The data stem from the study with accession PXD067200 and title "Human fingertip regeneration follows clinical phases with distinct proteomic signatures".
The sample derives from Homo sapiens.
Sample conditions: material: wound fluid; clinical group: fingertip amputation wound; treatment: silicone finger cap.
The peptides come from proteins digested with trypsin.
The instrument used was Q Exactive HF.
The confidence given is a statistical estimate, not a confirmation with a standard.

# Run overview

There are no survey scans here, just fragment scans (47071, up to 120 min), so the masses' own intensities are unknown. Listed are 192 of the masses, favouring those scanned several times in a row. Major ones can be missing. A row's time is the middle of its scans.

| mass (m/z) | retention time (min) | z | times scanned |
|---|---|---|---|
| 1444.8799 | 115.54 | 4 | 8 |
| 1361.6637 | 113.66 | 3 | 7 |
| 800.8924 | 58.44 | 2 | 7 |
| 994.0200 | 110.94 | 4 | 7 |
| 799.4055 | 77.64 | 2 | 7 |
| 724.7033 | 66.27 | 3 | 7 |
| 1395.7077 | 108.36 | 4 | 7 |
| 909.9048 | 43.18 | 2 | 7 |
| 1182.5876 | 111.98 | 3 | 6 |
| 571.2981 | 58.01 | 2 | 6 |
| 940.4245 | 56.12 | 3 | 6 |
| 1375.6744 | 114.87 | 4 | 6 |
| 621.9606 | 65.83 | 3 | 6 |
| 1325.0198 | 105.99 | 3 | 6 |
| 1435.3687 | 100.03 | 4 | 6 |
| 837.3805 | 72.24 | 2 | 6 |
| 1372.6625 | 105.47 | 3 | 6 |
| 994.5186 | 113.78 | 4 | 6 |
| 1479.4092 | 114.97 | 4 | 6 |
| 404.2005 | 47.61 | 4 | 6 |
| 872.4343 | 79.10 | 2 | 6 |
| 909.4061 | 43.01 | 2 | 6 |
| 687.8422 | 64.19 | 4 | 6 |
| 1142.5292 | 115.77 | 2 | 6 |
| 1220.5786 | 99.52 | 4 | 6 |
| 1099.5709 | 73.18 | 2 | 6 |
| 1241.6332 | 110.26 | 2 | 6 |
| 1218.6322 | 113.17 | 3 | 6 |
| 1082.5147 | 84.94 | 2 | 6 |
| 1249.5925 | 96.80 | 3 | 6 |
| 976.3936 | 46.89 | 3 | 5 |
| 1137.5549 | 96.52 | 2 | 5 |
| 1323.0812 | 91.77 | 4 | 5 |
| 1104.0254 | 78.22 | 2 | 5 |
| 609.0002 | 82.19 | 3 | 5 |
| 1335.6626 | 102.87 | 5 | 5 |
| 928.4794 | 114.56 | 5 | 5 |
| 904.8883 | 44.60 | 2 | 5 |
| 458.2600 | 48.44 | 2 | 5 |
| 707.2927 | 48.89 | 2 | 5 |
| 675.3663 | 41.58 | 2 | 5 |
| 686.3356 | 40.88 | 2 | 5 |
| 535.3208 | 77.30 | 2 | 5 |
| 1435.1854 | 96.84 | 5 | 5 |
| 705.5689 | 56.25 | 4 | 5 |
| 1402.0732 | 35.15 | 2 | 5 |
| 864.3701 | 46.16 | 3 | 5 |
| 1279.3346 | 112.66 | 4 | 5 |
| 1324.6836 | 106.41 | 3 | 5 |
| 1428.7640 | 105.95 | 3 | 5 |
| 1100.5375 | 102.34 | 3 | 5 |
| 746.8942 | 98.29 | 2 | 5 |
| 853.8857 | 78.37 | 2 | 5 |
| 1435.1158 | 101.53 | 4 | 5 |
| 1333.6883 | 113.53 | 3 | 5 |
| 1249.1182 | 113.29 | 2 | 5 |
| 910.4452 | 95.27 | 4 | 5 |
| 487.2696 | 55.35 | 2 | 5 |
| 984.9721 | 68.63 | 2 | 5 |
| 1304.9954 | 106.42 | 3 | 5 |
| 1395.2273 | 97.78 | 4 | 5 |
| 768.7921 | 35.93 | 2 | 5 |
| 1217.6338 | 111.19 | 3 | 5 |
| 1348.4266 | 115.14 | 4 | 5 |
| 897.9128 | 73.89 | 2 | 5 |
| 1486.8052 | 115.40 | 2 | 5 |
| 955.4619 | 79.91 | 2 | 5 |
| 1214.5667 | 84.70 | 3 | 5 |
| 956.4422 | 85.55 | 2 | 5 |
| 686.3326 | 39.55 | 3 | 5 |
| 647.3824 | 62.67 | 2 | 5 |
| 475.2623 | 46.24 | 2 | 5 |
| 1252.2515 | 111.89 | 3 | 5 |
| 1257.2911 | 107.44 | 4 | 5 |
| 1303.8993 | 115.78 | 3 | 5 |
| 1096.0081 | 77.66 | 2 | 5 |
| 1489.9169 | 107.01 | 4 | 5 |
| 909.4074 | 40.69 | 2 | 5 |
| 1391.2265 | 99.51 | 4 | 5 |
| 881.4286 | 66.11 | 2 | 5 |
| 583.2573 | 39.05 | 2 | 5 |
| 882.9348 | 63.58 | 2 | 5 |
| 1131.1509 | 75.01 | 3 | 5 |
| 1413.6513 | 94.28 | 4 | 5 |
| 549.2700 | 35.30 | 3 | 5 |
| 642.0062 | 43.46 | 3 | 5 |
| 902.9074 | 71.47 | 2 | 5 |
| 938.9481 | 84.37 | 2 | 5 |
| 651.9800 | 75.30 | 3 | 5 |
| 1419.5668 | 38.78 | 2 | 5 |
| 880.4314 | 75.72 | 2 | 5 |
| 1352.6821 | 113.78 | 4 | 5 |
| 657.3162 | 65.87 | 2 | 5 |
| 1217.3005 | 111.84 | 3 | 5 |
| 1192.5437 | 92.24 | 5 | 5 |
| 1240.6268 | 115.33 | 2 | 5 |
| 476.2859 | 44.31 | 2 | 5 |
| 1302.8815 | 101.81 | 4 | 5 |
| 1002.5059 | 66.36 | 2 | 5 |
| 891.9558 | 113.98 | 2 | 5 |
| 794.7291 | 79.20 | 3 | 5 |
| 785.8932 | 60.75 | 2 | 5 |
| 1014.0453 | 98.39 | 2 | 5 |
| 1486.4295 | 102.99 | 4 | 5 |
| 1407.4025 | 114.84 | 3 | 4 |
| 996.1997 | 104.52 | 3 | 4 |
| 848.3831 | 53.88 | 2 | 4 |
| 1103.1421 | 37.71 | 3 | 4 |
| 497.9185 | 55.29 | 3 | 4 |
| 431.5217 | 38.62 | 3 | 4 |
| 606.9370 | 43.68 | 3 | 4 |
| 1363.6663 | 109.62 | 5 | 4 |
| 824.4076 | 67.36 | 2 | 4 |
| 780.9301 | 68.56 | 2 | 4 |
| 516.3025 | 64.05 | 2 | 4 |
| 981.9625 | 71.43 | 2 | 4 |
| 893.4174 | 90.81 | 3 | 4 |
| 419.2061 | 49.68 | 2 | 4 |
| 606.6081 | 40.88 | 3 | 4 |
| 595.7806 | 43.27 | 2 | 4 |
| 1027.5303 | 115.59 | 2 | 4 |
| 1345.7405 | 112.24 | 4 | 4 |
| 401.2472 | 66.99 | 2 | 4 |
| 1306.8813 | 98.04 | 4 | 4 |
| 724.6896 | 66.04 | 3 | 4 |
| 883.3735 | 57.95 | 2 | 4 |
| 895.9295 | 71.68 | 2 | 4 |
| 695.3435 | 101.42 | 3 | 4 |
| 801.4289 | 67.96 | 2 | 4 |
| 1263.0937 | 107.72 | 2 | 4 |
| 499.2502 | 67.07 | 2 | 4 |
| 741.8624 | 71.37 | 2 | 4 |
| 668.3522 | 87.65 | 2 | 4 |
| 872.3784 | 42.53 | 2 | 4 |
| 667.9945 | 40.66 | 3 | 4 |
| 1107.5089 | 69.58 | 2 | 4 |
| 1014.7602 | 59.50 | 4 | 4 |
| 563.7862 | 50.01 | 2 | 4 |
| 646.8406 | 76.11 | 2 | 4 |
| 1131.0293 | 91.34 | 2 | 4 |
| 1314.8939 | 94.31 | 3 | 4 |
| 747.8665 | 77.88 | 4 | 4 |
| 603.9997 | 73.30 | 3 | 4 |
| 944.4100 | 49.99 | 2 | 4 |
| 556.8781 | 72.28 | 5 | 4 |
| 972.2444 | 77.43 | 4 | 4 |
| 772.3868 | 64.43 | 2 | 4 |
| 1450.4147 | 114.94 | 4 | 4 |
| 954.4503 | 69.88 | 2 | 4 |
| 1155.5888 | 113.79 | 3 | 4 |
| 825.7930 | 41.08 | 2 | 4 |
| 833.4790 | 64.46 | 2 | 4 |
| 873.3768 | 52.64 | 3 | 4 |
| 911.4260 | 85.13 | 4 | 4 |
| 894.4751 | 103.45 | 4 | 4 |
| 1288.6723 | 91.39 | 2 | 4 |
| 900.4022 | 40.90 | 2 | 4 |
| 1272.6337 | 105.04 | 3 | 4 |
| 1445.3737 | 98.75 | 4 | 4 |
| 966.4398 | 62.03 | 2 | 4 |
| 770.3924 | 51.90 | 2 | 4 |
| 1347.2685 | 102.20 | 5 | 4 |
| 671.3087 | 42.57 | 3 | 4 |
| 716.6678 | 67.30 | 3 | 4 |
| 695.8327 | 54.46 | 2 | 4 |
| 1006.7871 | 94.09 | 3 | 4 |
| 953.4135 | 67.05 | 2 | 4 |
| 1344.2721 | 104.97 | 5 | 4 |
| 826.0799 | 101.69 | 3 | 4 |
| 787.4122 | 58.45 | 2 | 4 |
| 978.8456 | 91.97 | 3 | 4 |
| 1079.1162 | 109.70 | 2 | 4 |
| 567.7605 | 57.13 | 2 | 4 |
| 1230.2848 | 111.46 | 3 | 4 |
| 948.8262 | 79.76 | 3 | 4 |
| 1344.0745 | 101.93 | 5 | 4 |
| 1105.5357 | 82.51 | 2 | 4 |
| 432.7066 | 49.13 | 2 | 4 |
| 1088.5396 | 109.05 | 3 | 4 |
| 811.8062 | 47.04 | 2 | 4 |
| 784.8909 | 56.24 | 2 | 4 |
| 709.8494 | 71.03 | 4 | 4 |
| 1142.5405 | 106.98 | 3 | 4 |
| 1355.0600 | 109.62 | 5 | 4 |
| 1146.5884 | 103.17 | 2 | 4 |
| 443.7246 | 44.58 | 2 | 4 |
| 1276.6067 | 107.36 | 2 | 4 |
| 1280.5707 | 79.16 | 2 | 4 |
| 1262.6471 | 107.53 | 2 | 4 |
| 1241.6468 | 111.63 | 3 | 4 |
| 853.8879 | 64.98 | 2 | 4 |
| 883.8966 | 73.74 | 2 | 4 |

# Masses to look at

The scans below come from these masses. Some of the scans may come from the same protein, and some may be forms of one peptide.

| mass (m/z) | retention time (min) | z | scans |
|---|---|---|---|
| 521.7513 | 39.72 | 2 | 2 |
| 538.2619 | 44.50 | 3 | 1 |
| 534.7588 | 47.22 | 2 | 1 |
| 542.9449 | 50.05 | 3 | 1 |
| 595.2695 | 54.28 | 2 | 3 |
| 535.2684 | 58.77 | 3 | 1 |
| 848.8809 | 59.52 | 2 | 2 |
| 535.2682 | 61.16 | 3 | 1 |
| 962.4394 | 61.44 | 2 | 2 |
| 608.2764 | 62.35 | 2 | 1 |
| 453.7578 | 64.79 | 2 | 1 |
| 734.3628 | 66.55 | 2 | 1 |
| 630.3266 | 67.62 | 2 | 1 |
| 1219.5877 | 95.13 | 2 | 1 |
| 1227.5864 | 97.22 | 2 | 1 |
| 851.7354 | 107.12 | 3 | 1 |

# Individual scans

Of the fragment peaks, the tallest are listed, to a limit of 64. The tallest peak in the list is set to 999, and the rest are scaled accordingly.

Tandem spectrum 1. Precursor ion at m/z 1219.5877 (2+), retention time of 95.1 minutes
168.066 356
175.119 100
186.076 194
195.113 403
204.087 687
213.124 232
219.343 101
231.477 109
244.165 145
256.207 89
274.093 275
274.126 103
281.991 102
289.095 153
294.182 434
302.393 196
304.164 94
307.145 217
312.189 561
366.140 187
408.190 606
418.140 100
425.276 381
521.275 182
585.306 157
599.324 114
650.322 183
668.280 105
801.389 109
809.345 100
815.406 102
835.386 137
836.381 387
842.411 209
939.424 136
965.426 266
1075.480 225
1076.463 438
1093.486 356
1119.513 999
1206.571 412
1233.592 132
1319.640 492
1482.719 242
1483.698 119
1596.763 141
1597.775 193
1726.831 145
Best match: [+26.0157]-VSVLC[+57.0215]QENYLIQEGEEITC[+57.0215]K - 0.90
Peak annotations: y2 = 307.145, y3 = 408.190, y4 = 521.275, y5 = 650.322, y7 = 836.381, y8 = 965.426, y9 = 1093.486, y10 = 1206.571, y11 = 1319.640, y12 = 1482.719, y13 = 1596.763, b2 = 213.124, b3 = 312.189, b4 = 425.276, b5 = 585.306, b7 = 842.411, b9 = 1119.513, y9-H2O = 1075.480, y9-NH3 = 1076.463, b2-H2O = 195.113, b3-H2O = 294.182, b8-NH3 = 939.424, int(C[+57.0215]Q) = 289.095, int(C[+57.0215]QE) = 418.140, y13 13C = 1597.775

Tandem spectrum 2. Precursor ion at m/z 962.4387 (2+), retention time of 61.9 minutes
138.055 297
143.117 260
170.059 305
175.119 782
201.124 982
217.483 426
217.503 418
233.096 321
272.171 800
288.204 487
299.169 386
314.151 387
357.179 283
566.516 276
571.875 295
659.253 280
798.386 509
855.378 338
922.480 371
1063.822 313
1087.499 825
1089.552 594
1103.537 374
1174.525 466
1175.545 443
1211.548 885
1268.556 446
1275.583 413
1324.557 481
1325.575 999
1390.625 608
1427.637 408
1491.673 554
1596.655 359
Best match: VTMTTDTSTSTAYM[+15.9949]ELR - 0.99
Peak annotations: y1 = 175.119, y2 = 288.204, y6 = 798.386, y9 = 1087.499, y10 = 1174.525, y11 = 1275.583, y12 = 1390.625, y13 = 1491.673, b2 = 201.124, b3-H2O = 314.151

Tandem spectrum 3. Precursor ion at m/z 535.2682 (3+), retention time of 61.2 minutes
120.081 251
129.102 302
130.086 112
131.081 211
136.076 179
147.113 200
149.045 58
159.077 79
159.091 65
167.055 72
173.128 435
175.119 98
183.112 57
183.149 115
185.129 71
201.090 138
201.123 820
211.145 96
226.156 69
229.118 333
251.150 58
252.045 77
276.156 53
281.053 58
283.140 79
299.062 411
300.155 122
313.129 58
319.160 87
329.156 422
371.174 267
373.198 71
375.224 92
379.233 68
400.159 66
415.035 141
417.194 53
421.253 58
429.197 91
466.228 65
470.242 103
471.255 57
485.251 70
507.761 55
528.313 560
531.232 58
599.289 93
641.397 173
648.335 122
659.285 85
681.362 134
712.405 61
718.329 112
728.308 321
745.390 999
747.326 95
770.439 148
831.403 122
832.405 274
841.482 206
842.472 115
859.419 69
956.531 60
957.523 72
Best match: DGRW[+15.9949]QSIPLC[+57.0215]VEK - 0.90
Peak annotations: y1 = 147.113, y2 = 276.156, y3 = 375.224, y5 = 648.335, y6 = 745.390, y6(2+) = 373.198, b3 = 329.156, b4 = 531.232, b5 = 659.285, y1-H2O = 129.102, y1-NH3 = 130.086, b6-H2O = 728.308, int(PLC[+57.0215]) = 371.174, int(PLC[+57.0215]V) = 470.242, int(PLC[+57.0215]VE) = 599.289, imm. W = 159.091

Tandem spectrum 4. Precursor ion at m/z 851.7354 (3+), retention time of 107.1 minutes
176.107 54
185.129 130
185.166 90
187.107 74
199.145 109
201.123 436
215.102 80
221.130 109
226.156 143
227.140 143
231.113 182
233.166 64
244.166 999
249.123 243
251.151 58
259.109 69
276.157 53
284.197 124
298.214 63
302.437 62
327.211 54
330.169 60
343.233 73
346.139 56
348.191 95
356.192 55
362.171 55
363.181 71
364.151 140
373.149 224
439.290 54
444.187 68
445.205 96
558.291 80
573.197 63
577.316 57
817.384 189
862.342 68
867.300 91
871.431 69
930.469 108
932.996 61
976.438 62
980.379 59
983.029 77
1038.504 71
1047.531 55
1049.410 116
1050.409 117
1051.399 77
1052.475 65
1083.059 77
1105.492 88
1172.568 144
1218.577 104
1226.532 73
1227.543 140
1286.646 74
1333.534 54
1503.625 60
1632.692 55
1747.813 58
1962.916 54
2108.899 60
Best match: none found

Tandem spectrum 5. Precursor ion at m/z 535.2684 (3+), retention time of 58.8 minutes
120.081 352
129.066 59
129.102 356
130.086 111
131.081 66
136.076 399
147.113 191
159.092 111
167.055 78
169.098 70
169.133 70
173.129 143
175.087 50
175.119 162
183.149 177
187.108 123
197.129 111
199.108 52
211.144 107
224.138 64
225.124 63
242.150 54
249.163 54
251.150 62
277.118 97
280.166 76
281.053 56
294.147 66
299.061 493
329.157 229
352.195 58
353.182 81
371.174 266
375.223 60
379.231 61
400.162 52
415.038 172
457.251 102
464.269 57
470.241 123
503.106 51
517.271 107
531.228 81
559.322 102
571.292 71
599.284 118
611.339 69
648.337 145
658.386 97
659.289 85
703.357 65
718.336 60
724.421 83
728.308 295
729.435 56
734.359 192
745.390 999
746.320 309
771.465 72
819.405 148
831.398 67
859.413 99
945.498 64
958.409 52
Same precursor as scan 3, but 2 min earlier. Shared peaks include scan 3's b3, b4, b5, y1, y3, y5 and y6.
Best match: DGRW[+15.9949]QSIPLC[+57.0215]VEK - 0.90
Peak annotations: y1 = 147.113, y3 = 375.223, y5 = 648.337, y6 = 745.390, y8 = 945.498, b3 = 329.157, b4 = 531.228, b5 = 659.289, b6 = 746.320, b7 = 859.413, y1-H2O = 129.102, y1-NH3 = 130.086, b6-H2O = 728.308, int(PLC[+57.0215]) = 371.174, int(PLC[+57.0215]V) = 470.241, int(PLC[+57.0215]VE) = 599.284, imm. W = 159.092

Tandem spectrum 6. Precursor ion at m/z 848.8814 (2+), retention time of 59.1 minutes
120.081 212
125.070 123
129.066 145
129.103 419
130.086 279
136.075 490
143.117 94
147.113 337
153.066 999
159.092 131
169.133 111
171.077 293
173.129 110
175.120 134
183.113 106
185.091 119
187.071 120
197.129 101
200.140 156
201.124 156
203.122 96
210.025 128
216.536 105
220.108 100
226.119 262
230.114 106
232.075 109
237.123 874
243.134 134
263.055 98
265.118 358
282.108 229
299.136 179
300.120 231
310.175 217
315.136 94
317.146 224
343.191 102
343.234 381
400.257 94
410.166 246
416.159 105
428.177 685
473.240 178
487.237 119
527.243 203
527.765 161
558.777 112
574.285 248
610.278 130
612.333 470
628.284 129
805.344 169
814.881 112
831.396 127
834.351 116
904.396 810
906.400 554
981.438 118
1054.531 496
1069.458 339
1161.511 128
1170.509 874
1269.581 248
Best match: [+42.0106]-AGEQVTYTC[+57.0215]ATYYK - 0.75 / another sequence or form - 0.25
Peak annotations: y1 = 147.113, y2 = 310.175, y3 = 473.240, y4 = 574.285, y6 = 805.344, y7 = 906.400, y8 = 1069.458, y9 = 1170.509, y10 = 1269.581, b2 = 171.077, b3 = 300.120, b4 = 428.177, b5 = 527.243, b6 = 628.284, y1-H2O = 129.103, y1-NH3 = 130.086, b2-H2O = 153.066, b3-H2O = 282.108, b4-H2O = 410.166, b6-H2O = 610.278, int(VT-CO) = 173.129, int(VT-H2O) = 183.113, int(GE) = 187.071, int(VT) = 201.124, int(C[+57.0215]A) = 232.075, int(TY-CO) = 237.123, int(TY) = 265.118, imm. Y = 136.075

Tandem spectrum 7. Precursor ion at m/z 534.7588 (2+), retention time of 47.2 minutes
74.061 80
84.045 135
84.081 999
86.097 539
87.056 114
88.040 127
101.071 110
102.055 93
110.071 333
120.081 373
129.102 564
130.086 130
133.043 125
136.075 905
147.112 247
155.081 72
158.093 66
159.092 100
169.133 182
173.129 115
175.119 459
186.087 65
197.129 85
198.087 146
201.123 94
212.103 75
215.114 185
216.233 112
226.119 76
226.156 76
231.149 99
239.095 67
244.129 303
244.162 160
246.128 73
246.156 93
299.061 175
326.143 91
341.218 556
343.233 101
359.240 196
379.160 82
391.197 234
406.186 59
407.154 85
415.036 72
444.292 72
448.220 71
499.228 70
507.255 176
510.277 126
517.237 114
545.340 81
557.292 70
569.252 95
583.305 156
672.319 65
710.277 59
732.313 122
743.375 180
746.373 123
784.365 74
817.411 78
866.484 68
Best match: [+26.0157]-NGQWSEPPK - 0.85 / another sequence or form - 0.15
Peak annotations: y1 = 147.112, y2 = 244.162, y3 = 341.218, y5 = 557.292, y6 = 743.375, b2 = 198.087, b3 = 326.143, y1-H2O = 129.102, y1-NH3 = 130.086, y2-H2O = 226.156, imm. E-H2O = 84.045, imm. K-NH3 = 84.081, imm. N = 87.056, imm. Q = 101.071, imm. E = 102.055, imm. W = 159.092

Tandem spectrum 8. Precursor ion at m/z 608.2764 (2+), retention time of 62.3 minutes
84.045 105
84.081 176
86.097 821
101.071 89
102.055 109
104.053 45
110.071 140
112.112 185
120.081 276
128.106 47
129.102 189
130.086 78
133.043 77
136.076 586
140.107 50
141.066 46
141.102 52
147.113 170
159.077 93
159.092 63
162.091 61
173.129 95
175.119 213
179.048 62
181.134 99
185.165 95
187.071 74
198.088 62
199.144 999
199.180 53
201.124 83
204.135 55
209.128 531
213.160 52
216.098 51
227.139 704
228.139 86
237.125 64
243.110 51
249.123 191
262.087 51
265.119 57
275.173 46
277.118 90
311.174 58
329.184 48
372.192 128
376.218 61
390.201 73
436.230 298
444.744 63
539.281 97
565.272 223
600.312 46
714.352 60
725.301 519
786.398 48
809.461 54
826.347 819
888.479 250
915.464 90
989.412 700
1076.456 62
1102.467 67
Best match: [+26.0157]-LSYTC[+57.0215]EGGFR - 0.80 / another sequence or form - 0.20
Peak annotations: y1 = 175.119, y4 = 436.230, y5 = 565.272, y6 = 725.301, y7 = 826.347, y8 = 989.412, y9 = 1076.456, b1 = 140.107, b2 = 227.139, b3 = 390.201, b2-H2O = 209.128, b3-H2O = 372.192, a1 = 112.112, a2 = 199.144, int(EG-CO) = 159.077, int(EG) = 187.071, int(YT-CO) = 237.125, int(TC[+57.0215]) = 262.087, int(YT) = 265.119, imm. E-H2O = 84.045, imm. L/I = 86.097, imm. E = 102.055, imm. F = 120.081, imm. C(cam) = 133.043, imm. Y = 136.076

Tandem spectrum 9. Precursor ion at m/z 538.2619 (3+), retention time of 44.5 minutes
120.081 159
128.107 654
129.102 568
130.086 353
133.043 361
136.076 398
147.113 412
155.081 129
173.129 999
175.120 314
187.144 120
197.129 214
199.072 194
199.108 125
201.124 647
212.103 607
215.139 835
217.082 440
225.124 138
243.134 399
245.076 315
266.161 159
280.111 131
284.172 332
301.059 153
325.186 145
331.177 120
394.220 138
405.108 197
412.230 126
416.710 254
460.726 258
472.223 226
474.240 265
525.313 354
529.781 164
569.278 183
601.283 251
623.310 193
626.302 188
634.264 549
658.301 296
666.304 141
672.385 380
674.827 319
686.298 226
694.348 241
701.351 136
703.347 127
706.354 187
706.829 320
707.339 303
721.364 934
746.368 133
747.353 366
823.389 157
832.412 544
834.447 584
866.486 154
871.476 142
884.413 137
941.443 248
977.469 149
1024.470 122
Best match: VTPNLM[+15.9949]GHLC[+57.0215]GNQR - 0.99
Peak annotations: y1 = 175.120, y4 = 474.240, y5 = 634.264, y6 = 747.353, y7 = 884.413, y8 = 941.443, y10(2+) = 601.283, y11(2+) = 658.301, y12(2+) = 706.829, b2 = 201.124, b5 = 525.313, y9-CH4SO = 1024.470, y10-CH4SO(2+) = 569.278, y11-CH4SO(2+) = 626.302, y12-CH4SO(2+) = 674.827, a2 = 173.129, int(PNL) = 325.186, int(PNLM[+15.9949]) = 472.223, int(PNLM[+15.9949]GH) = 666.304, imm. C(cam) = 133.043

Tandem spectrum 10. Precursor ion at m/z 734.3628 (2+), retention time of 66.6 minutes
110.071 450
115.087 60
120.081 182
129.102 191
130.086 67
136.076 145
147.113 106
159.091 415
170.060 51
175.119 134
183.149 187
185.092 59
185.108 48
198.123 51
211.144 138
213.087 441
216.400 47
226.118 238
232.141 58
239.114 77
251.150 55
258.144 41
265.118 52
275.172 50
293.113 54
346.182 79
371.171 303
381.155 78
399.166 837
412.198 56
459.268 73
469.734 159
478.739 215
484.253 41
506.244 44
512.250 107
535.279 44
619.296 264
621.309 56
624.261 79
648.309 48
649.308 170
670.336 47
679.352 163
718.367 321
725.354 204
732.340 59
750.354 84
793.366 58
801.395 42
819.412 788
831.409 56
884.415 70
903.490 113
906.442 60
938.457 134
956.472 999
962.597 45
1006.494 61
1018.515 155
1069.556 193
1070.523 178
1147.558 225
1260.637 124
Best match: [+26.0157]-EGWIHTVC[+57.0215]INGR - 0.90
Peak annotations: y1 = 175.119, y2 = 232.141, y3 = 346.182, y4 = 459.268, y5 = 619.296, y6 = 718.367, y7 = 819.412, y8 = 956.472, y8(2+) = 478.739, y9 = 1069.556, y9(2+) = 535.279, b2 = 213.087, b3 = 399.166, b4 = 512.250, b5 = 649.308, b6 = 750.354, y7-H2O = 801.395, y8-H2O = 938.457, y8-H2O(2+) = 469.734, b3-H2O = 381.155, b6-H2O = 732.340, b7-H2O = 831.409, a2 = 185.092, a3 = 371.171, a4 = 484.253, p-H2O(2+) = 725.354, int(HT) = 239.114, int(IH) = 251.150, imm. H = 110.071, imm. W = 159.091

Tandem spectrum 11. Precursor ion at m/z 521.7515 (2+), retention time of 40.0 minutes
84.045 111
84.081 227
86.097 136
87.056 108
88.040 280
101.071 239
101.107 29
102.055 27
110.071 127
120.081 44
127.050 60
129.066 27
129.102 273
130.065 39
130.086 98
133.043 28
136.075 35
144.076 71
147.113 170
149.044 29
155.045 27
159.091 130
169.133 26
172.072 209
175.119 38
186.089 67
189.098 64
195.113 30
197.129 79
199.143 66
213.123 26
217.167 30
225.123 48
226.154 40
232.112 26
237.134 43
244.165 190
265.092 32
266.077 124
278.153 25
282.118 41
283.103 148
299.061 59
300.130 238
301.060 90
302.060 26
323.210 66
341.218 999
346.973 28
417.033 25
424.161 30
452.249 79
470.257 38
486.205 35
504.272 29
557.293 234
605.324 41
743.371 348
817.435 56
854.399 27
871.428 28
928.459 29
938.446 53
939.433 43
Relative to scan 7, the neutral mass is about 26.01 Da lighter. The peaks in common include that scan's y1, y2, y3, y5 and y6. Shifted by that mass: scan 7's b2 to 172.072, b3 to 300.130.
Best match: NGQWSEPPK - 0.99
Peak annotations: y1 = 147.113, y2 = 244.165, y3 = 341.218, y4 = 470.257, y5 = 557.293, y6 = 743.371, y7 = 871.428, y8 = 928.459, b2 = 172.072, b3 = 300.130, b4 = 486.205, y1-H2O = 129.102, y1-NH3 = 130.086, y2-H2O = 226.154, y3-H2O = 323.210, y4-H2O = 452.249, y7-NH3 = 854.399, b2-NH3 = 155.045, b3-H2O = 282.118, b3-NH3 = 283.103, a1 = 87.056, a2 = 144.076, int(GQ) = 186.089, int(PP) = 195.113, imm. E-H2O = 84.045, imm. K-NH3 = 84.081, imm. Q = 101.071, imm. K = 101.107, imm. E = 102.055, imm. W = 159.091

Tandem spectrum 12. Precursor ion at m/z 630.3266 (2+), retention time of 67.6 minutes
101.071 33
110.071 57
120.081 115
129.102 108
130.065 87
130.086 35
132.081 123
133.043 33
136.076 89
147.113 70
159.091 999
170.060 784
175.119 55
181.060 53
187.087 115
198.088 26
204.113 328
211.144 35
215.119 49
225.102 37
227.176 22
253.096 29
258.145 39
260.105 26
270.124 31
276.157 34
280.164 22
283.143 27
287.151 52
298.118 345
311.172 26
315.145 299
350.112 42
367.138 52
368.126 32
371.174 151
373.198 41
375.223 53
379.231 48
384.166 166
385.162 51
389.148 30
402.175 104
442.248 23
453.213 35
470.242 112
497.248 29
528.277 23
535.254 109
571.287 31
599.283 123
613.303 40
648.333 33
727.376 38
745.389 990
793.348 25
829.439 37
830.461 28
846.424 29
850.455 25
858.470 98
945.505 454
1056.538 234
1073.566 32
Relative to scan 3, this peptide measures about 344.14 Da lighter. The peaks in common include scan 3's y1, y2, y3, y5, y6 and y6(2+). Shifted by that mass: that scan's b5 to 315.145 (b2 here).
Best match: WQSIPLC[+57.0215]VEK - 0.99
Peak annotations: y1 = 147.113, y2 = 276.157, y3 = 375.223, y4 = 535.254, y5 = 648.333, y6 = 745.389, y6(2+) = 373.198, y7 = 858.470, y8 = 945.505, y9 = 1073.566, b2 = 315.145, b3 = 402.175, y1-H2O = 129.102, y1-NH3 = 130.086, y2-H2O = 258.145, y6-H2O = 727.376, y9-NH3 = 1056.538, y9-H2O(2+) = 528.277, b2-NH3 = 298.118, b3-H2O = 384.166, b4-H2O = 497.248, a2 = 287.151, int(IP) = 211.144, int(C[+57.0215]V) = 260.105, int(PLC[+57.0215]) = 371.174, int(C[+57.0215]VE) = 389.148, int(PLC[+57.0215]V) = 470.242, int(PLC[+57.0215]VE) = 599.283, imm. Q = 101.071, imm. C(cam) = 133.043, imm. W = 159.091

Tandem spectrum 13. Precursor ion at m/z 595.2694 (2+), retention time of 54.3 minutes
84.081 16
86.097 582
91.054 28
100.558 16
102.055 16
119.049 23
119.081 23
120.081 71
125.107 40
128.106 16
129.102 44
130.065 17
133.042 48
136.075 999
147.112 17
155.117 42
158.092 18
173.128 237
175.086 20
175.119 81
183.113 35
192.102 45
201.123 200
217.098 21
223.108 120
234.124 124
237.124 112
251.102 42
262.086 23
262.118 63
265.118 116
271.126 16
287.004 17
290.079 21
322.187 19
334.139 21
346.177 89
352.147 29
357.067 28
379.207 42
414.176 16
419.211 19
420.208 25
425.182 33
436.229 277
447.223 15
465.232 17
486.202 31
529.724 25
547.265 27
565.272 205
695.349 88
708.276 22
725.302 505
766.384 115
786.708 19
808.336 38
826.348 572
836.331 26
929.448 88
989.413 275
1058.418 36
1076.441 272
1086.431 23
Best match: LSYTC[+57.0215]EGGFR - 0.99
Peak annotations: y1 = 175.119, y2 = 322.187, y3 = 379.207, y4 = 436.229, y5 = 565.272, y6 = 725.302, y7 = 826.348, y8 = 989.413, y9 = 1076.441, b2 = 201.123, b4 = 465.232, y1-NH3 = 158.092, y5-H2O = 547.265, y6-NH3 = 708.276, y7-H2O = 808.336, y8-H2O(2+) = 486.202, y9-H2O(2+) = 529.724, b2-H2O = 183.113, b3-H2O = 346.177, b4-H2O = 447.223, a2 = 173.128, int(SY-CO) = 223.108, int(YT-CO) = 237.124, int(SY) = 251.102, int(TC[+57.0215]) = 262.086, int(GGF) = 262.118, int(YT) = 265.118, int(C[+57.0215]E) = 290.079, int(SYT-H2O) = 334.139, int(SYT) = 352.147, imm. L/I = 86.097, imm. E = 102.055, imm. F = 120.081, imm. C(cam) = 133.042, imm. Y = 136.075

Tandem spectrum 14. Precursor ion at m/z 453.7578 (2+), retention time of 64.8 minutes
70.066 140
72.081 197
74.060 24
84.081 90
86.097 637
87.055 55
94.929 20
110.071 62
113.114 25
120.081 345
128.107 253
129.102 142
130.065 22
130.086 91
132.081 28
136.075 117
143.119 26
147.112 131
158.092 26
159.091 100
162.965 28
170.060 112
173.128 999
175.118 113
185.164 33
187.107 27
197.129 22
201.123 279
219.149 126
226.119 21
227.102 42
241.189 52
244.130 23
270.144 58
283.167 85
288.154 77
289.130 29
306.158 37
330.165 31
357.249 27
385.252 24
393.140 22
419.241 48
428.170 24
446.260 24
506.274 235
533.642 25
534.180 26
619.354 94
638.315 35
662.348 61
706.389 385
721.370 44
Best match: SLSISIMR - 0.99
Peak annotations: y1 = 175.118, y2 = 306.158, y3 = 419.241, y4 = 506.274, y5 = 619.354, y6 = 706.389, b2 = 201.123, b3 = 288.154, y1-NH3 = 158.092, y2-NH3 = 289.130, b3-H2O = 270.144, a2 = 173.128, imm. L/I = 86.097

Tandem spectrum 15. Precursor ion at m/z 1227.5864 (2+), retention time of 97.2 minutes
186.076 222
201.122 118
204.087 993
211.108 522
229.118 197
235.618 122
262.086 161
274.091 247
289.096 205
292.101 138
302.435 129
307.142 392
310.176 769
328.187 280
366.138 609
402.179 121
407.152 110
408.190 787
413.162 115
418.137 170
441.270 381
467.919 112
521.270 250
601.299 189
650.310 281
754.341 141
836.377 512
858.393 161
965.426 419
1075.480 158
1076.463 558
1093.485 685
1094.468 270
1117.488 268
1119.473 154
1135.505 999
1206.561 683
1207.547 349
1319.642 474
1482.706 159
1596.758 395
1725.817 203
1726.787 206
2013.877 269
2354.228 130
Against scan 1, the neutral mass is about 16.00 Da heavier. The peaks in common include scan 1's y5, y7, y8, y9, y10, y11, y12 and y13. Moved by the same mass: scan 1's b2 to 229.118, b3 to 328.187, b4 to 441.270, b5 to 601.299, b7 to 858.393.
Best match: [+42.0106]-VSVLC[+57.0215]QENYLIQEGEEITC[+57.0215]K - 0.85 / another sequence or form - 0.15
Peak annotations: y2 = 307.142, y3 = 408.190, y4 = 521.270, y5 = 650.310, y7 = 836.377, y8 = 965.426, y9 = 1093.485, y10 = 1206.561, y11 = 1319.642, y12 = 1482.706, y13 = 1596.758, y14 = 1725.817, y16 = 2013.877, b2 = 229.118, b3 = 328.187, b4 = 441.270, b5 = 601.299, b7 = 858.393, b9 = 1135.505, y9-H2O = 1075.480, y9-NH3 = 1076.463, b2-H2O = 211.108, b3-H2O = 310.176, b9-H2O = 1117.488, a2 = 201.122, int(TC[+57.0215]) = 262.086, int(C[+57.0215]Q) = 289.096, int(LC[+57.0215]Q) = 402.179, int(ENY) = 407.152, int(C[+57.0215]QE) = 418.137

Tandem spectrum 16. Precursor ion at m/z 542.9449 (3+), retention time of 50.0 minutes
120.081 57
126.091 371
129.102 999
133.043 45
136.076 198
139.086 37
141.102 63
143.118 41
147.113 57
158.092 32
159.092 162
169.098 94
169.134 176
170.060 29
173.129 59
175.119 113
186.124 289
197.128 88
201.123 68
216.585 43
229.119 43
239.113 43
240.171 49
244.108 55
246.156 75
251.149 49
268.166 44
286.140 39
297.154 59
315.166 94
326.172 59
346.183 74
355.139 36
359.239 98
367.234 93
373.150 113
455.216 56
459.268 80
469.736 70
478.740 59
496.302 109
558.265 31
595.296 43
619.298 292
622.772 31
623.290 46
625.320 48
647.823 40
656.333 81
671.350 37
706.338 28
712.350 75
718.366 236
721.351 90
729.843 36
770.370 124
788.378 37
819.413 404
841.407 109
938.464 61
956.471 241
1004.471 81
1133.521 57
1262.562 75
Relative to scan 10, this peptide measures about 159.10 Da heavier. Recurring here: that scan's y1, y3, y4, y5, y6, y7, y8 and y8(2+). Moved by the same mass: scan 10's b3 to 558.265 (b5 here), b4 to 671.350 (b6 here).
Best match: GKEGWIHTVC[+57.0215]INGR - 0.99
Peak annotations: y1 = 175.119, y3 = 346.183, y4 = 459.268, y5 = 619.298, y6 = 718.366, y7 = 819.413, y8 = 956.471, y8(2+) = 478.740, y12(2+) = 721.351, b2 = 186.124, b3 = 315.166, b5 = 558.265, b6 = 671.350, y1-NH3 = 158.092, y8-H2O = 938.464, y8-H2O(2+) = 469.736, y11-H2O(2+) = 647.823, y12-H2O(2+) = 712.350, b2-NH3 = 169.098, b3-H2O = 297.154, int(EGW-H2O) = 355.139, int(EGW) = 373.150, imm. C(cam) = 133.043, imm. W = 159.092

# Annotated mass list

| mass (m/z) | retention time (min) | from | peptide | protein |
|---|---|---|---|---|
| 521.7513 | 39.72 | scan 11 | NGQWSEPPK | CFH (or a close relative) |
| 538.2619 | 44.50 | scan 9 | VTPNLM[+15.9949]GHLC[+57.0215]GNQR | ECM1 |
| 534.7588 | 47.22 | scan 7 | [+26.0157]-NGQWSEPPK | CFH (or a close relative) |
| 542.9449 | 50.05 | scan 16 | GKEGWIHTVC[+57.0215]INGR | CFH |
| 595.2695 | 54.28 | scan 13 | LSYTC[+57.0215]EGGFR | CFH |
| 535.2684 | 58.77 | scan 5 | DGRW[+15.9949]QSIPLC[+57.0215]VEK | CFH |
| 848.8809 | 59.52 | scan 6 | [+42.0106]-AGEQVTYTC[+57.0215]ATYYK (uncertain) | CFH, if the peptide is right |
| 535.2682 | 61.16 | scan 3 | DGRW[+15.9949]QSIPLC[+57.0215]VEK | CFH |
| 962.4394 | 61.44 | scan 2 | VTMTTDTSTSTAYM[+15.9949]ELR | IGHV1-18 |
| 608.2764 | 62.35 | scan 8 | [+26.0157]-LSYTC[+57.0215]EGGFR (uncertain) | CFH, if the peptide is right |
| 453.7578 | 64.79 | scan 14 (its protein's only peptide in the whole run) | SLSISIMR | CCDC168 (rests on one peptide) |
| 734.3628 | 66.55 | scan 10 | [+26.0157]-EGWIHTVC[+57.0215]INGR | CFH |
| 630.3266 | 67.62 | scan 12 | WQSIPLC[+57.0215]VEK | CFH |
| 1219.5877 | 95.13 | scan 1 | [+26.0157]-VSVLC[+57.0215]QENYLIQEGEEITC[+57.0215]K | CFH |
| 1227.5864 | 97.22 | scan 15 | [+42.0106]-VSVLC[+57.0215]QENYLIQEGEEITC[+57.0215]K | CFH |
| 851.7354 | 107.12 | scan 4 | unassigned | - |

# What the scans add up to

- Scans 1, 3, 5, 7, 10, 11, 12, 13, 15 and 16: 7 peptides of Complement factor H (CFH, P08603). These scans cover residues 783-796, 835-867, 897-906 and 1154-1162 of its 1231 residues. 1 of the peptides could also come from a close relative. Scans 6 and 8 may belong here too.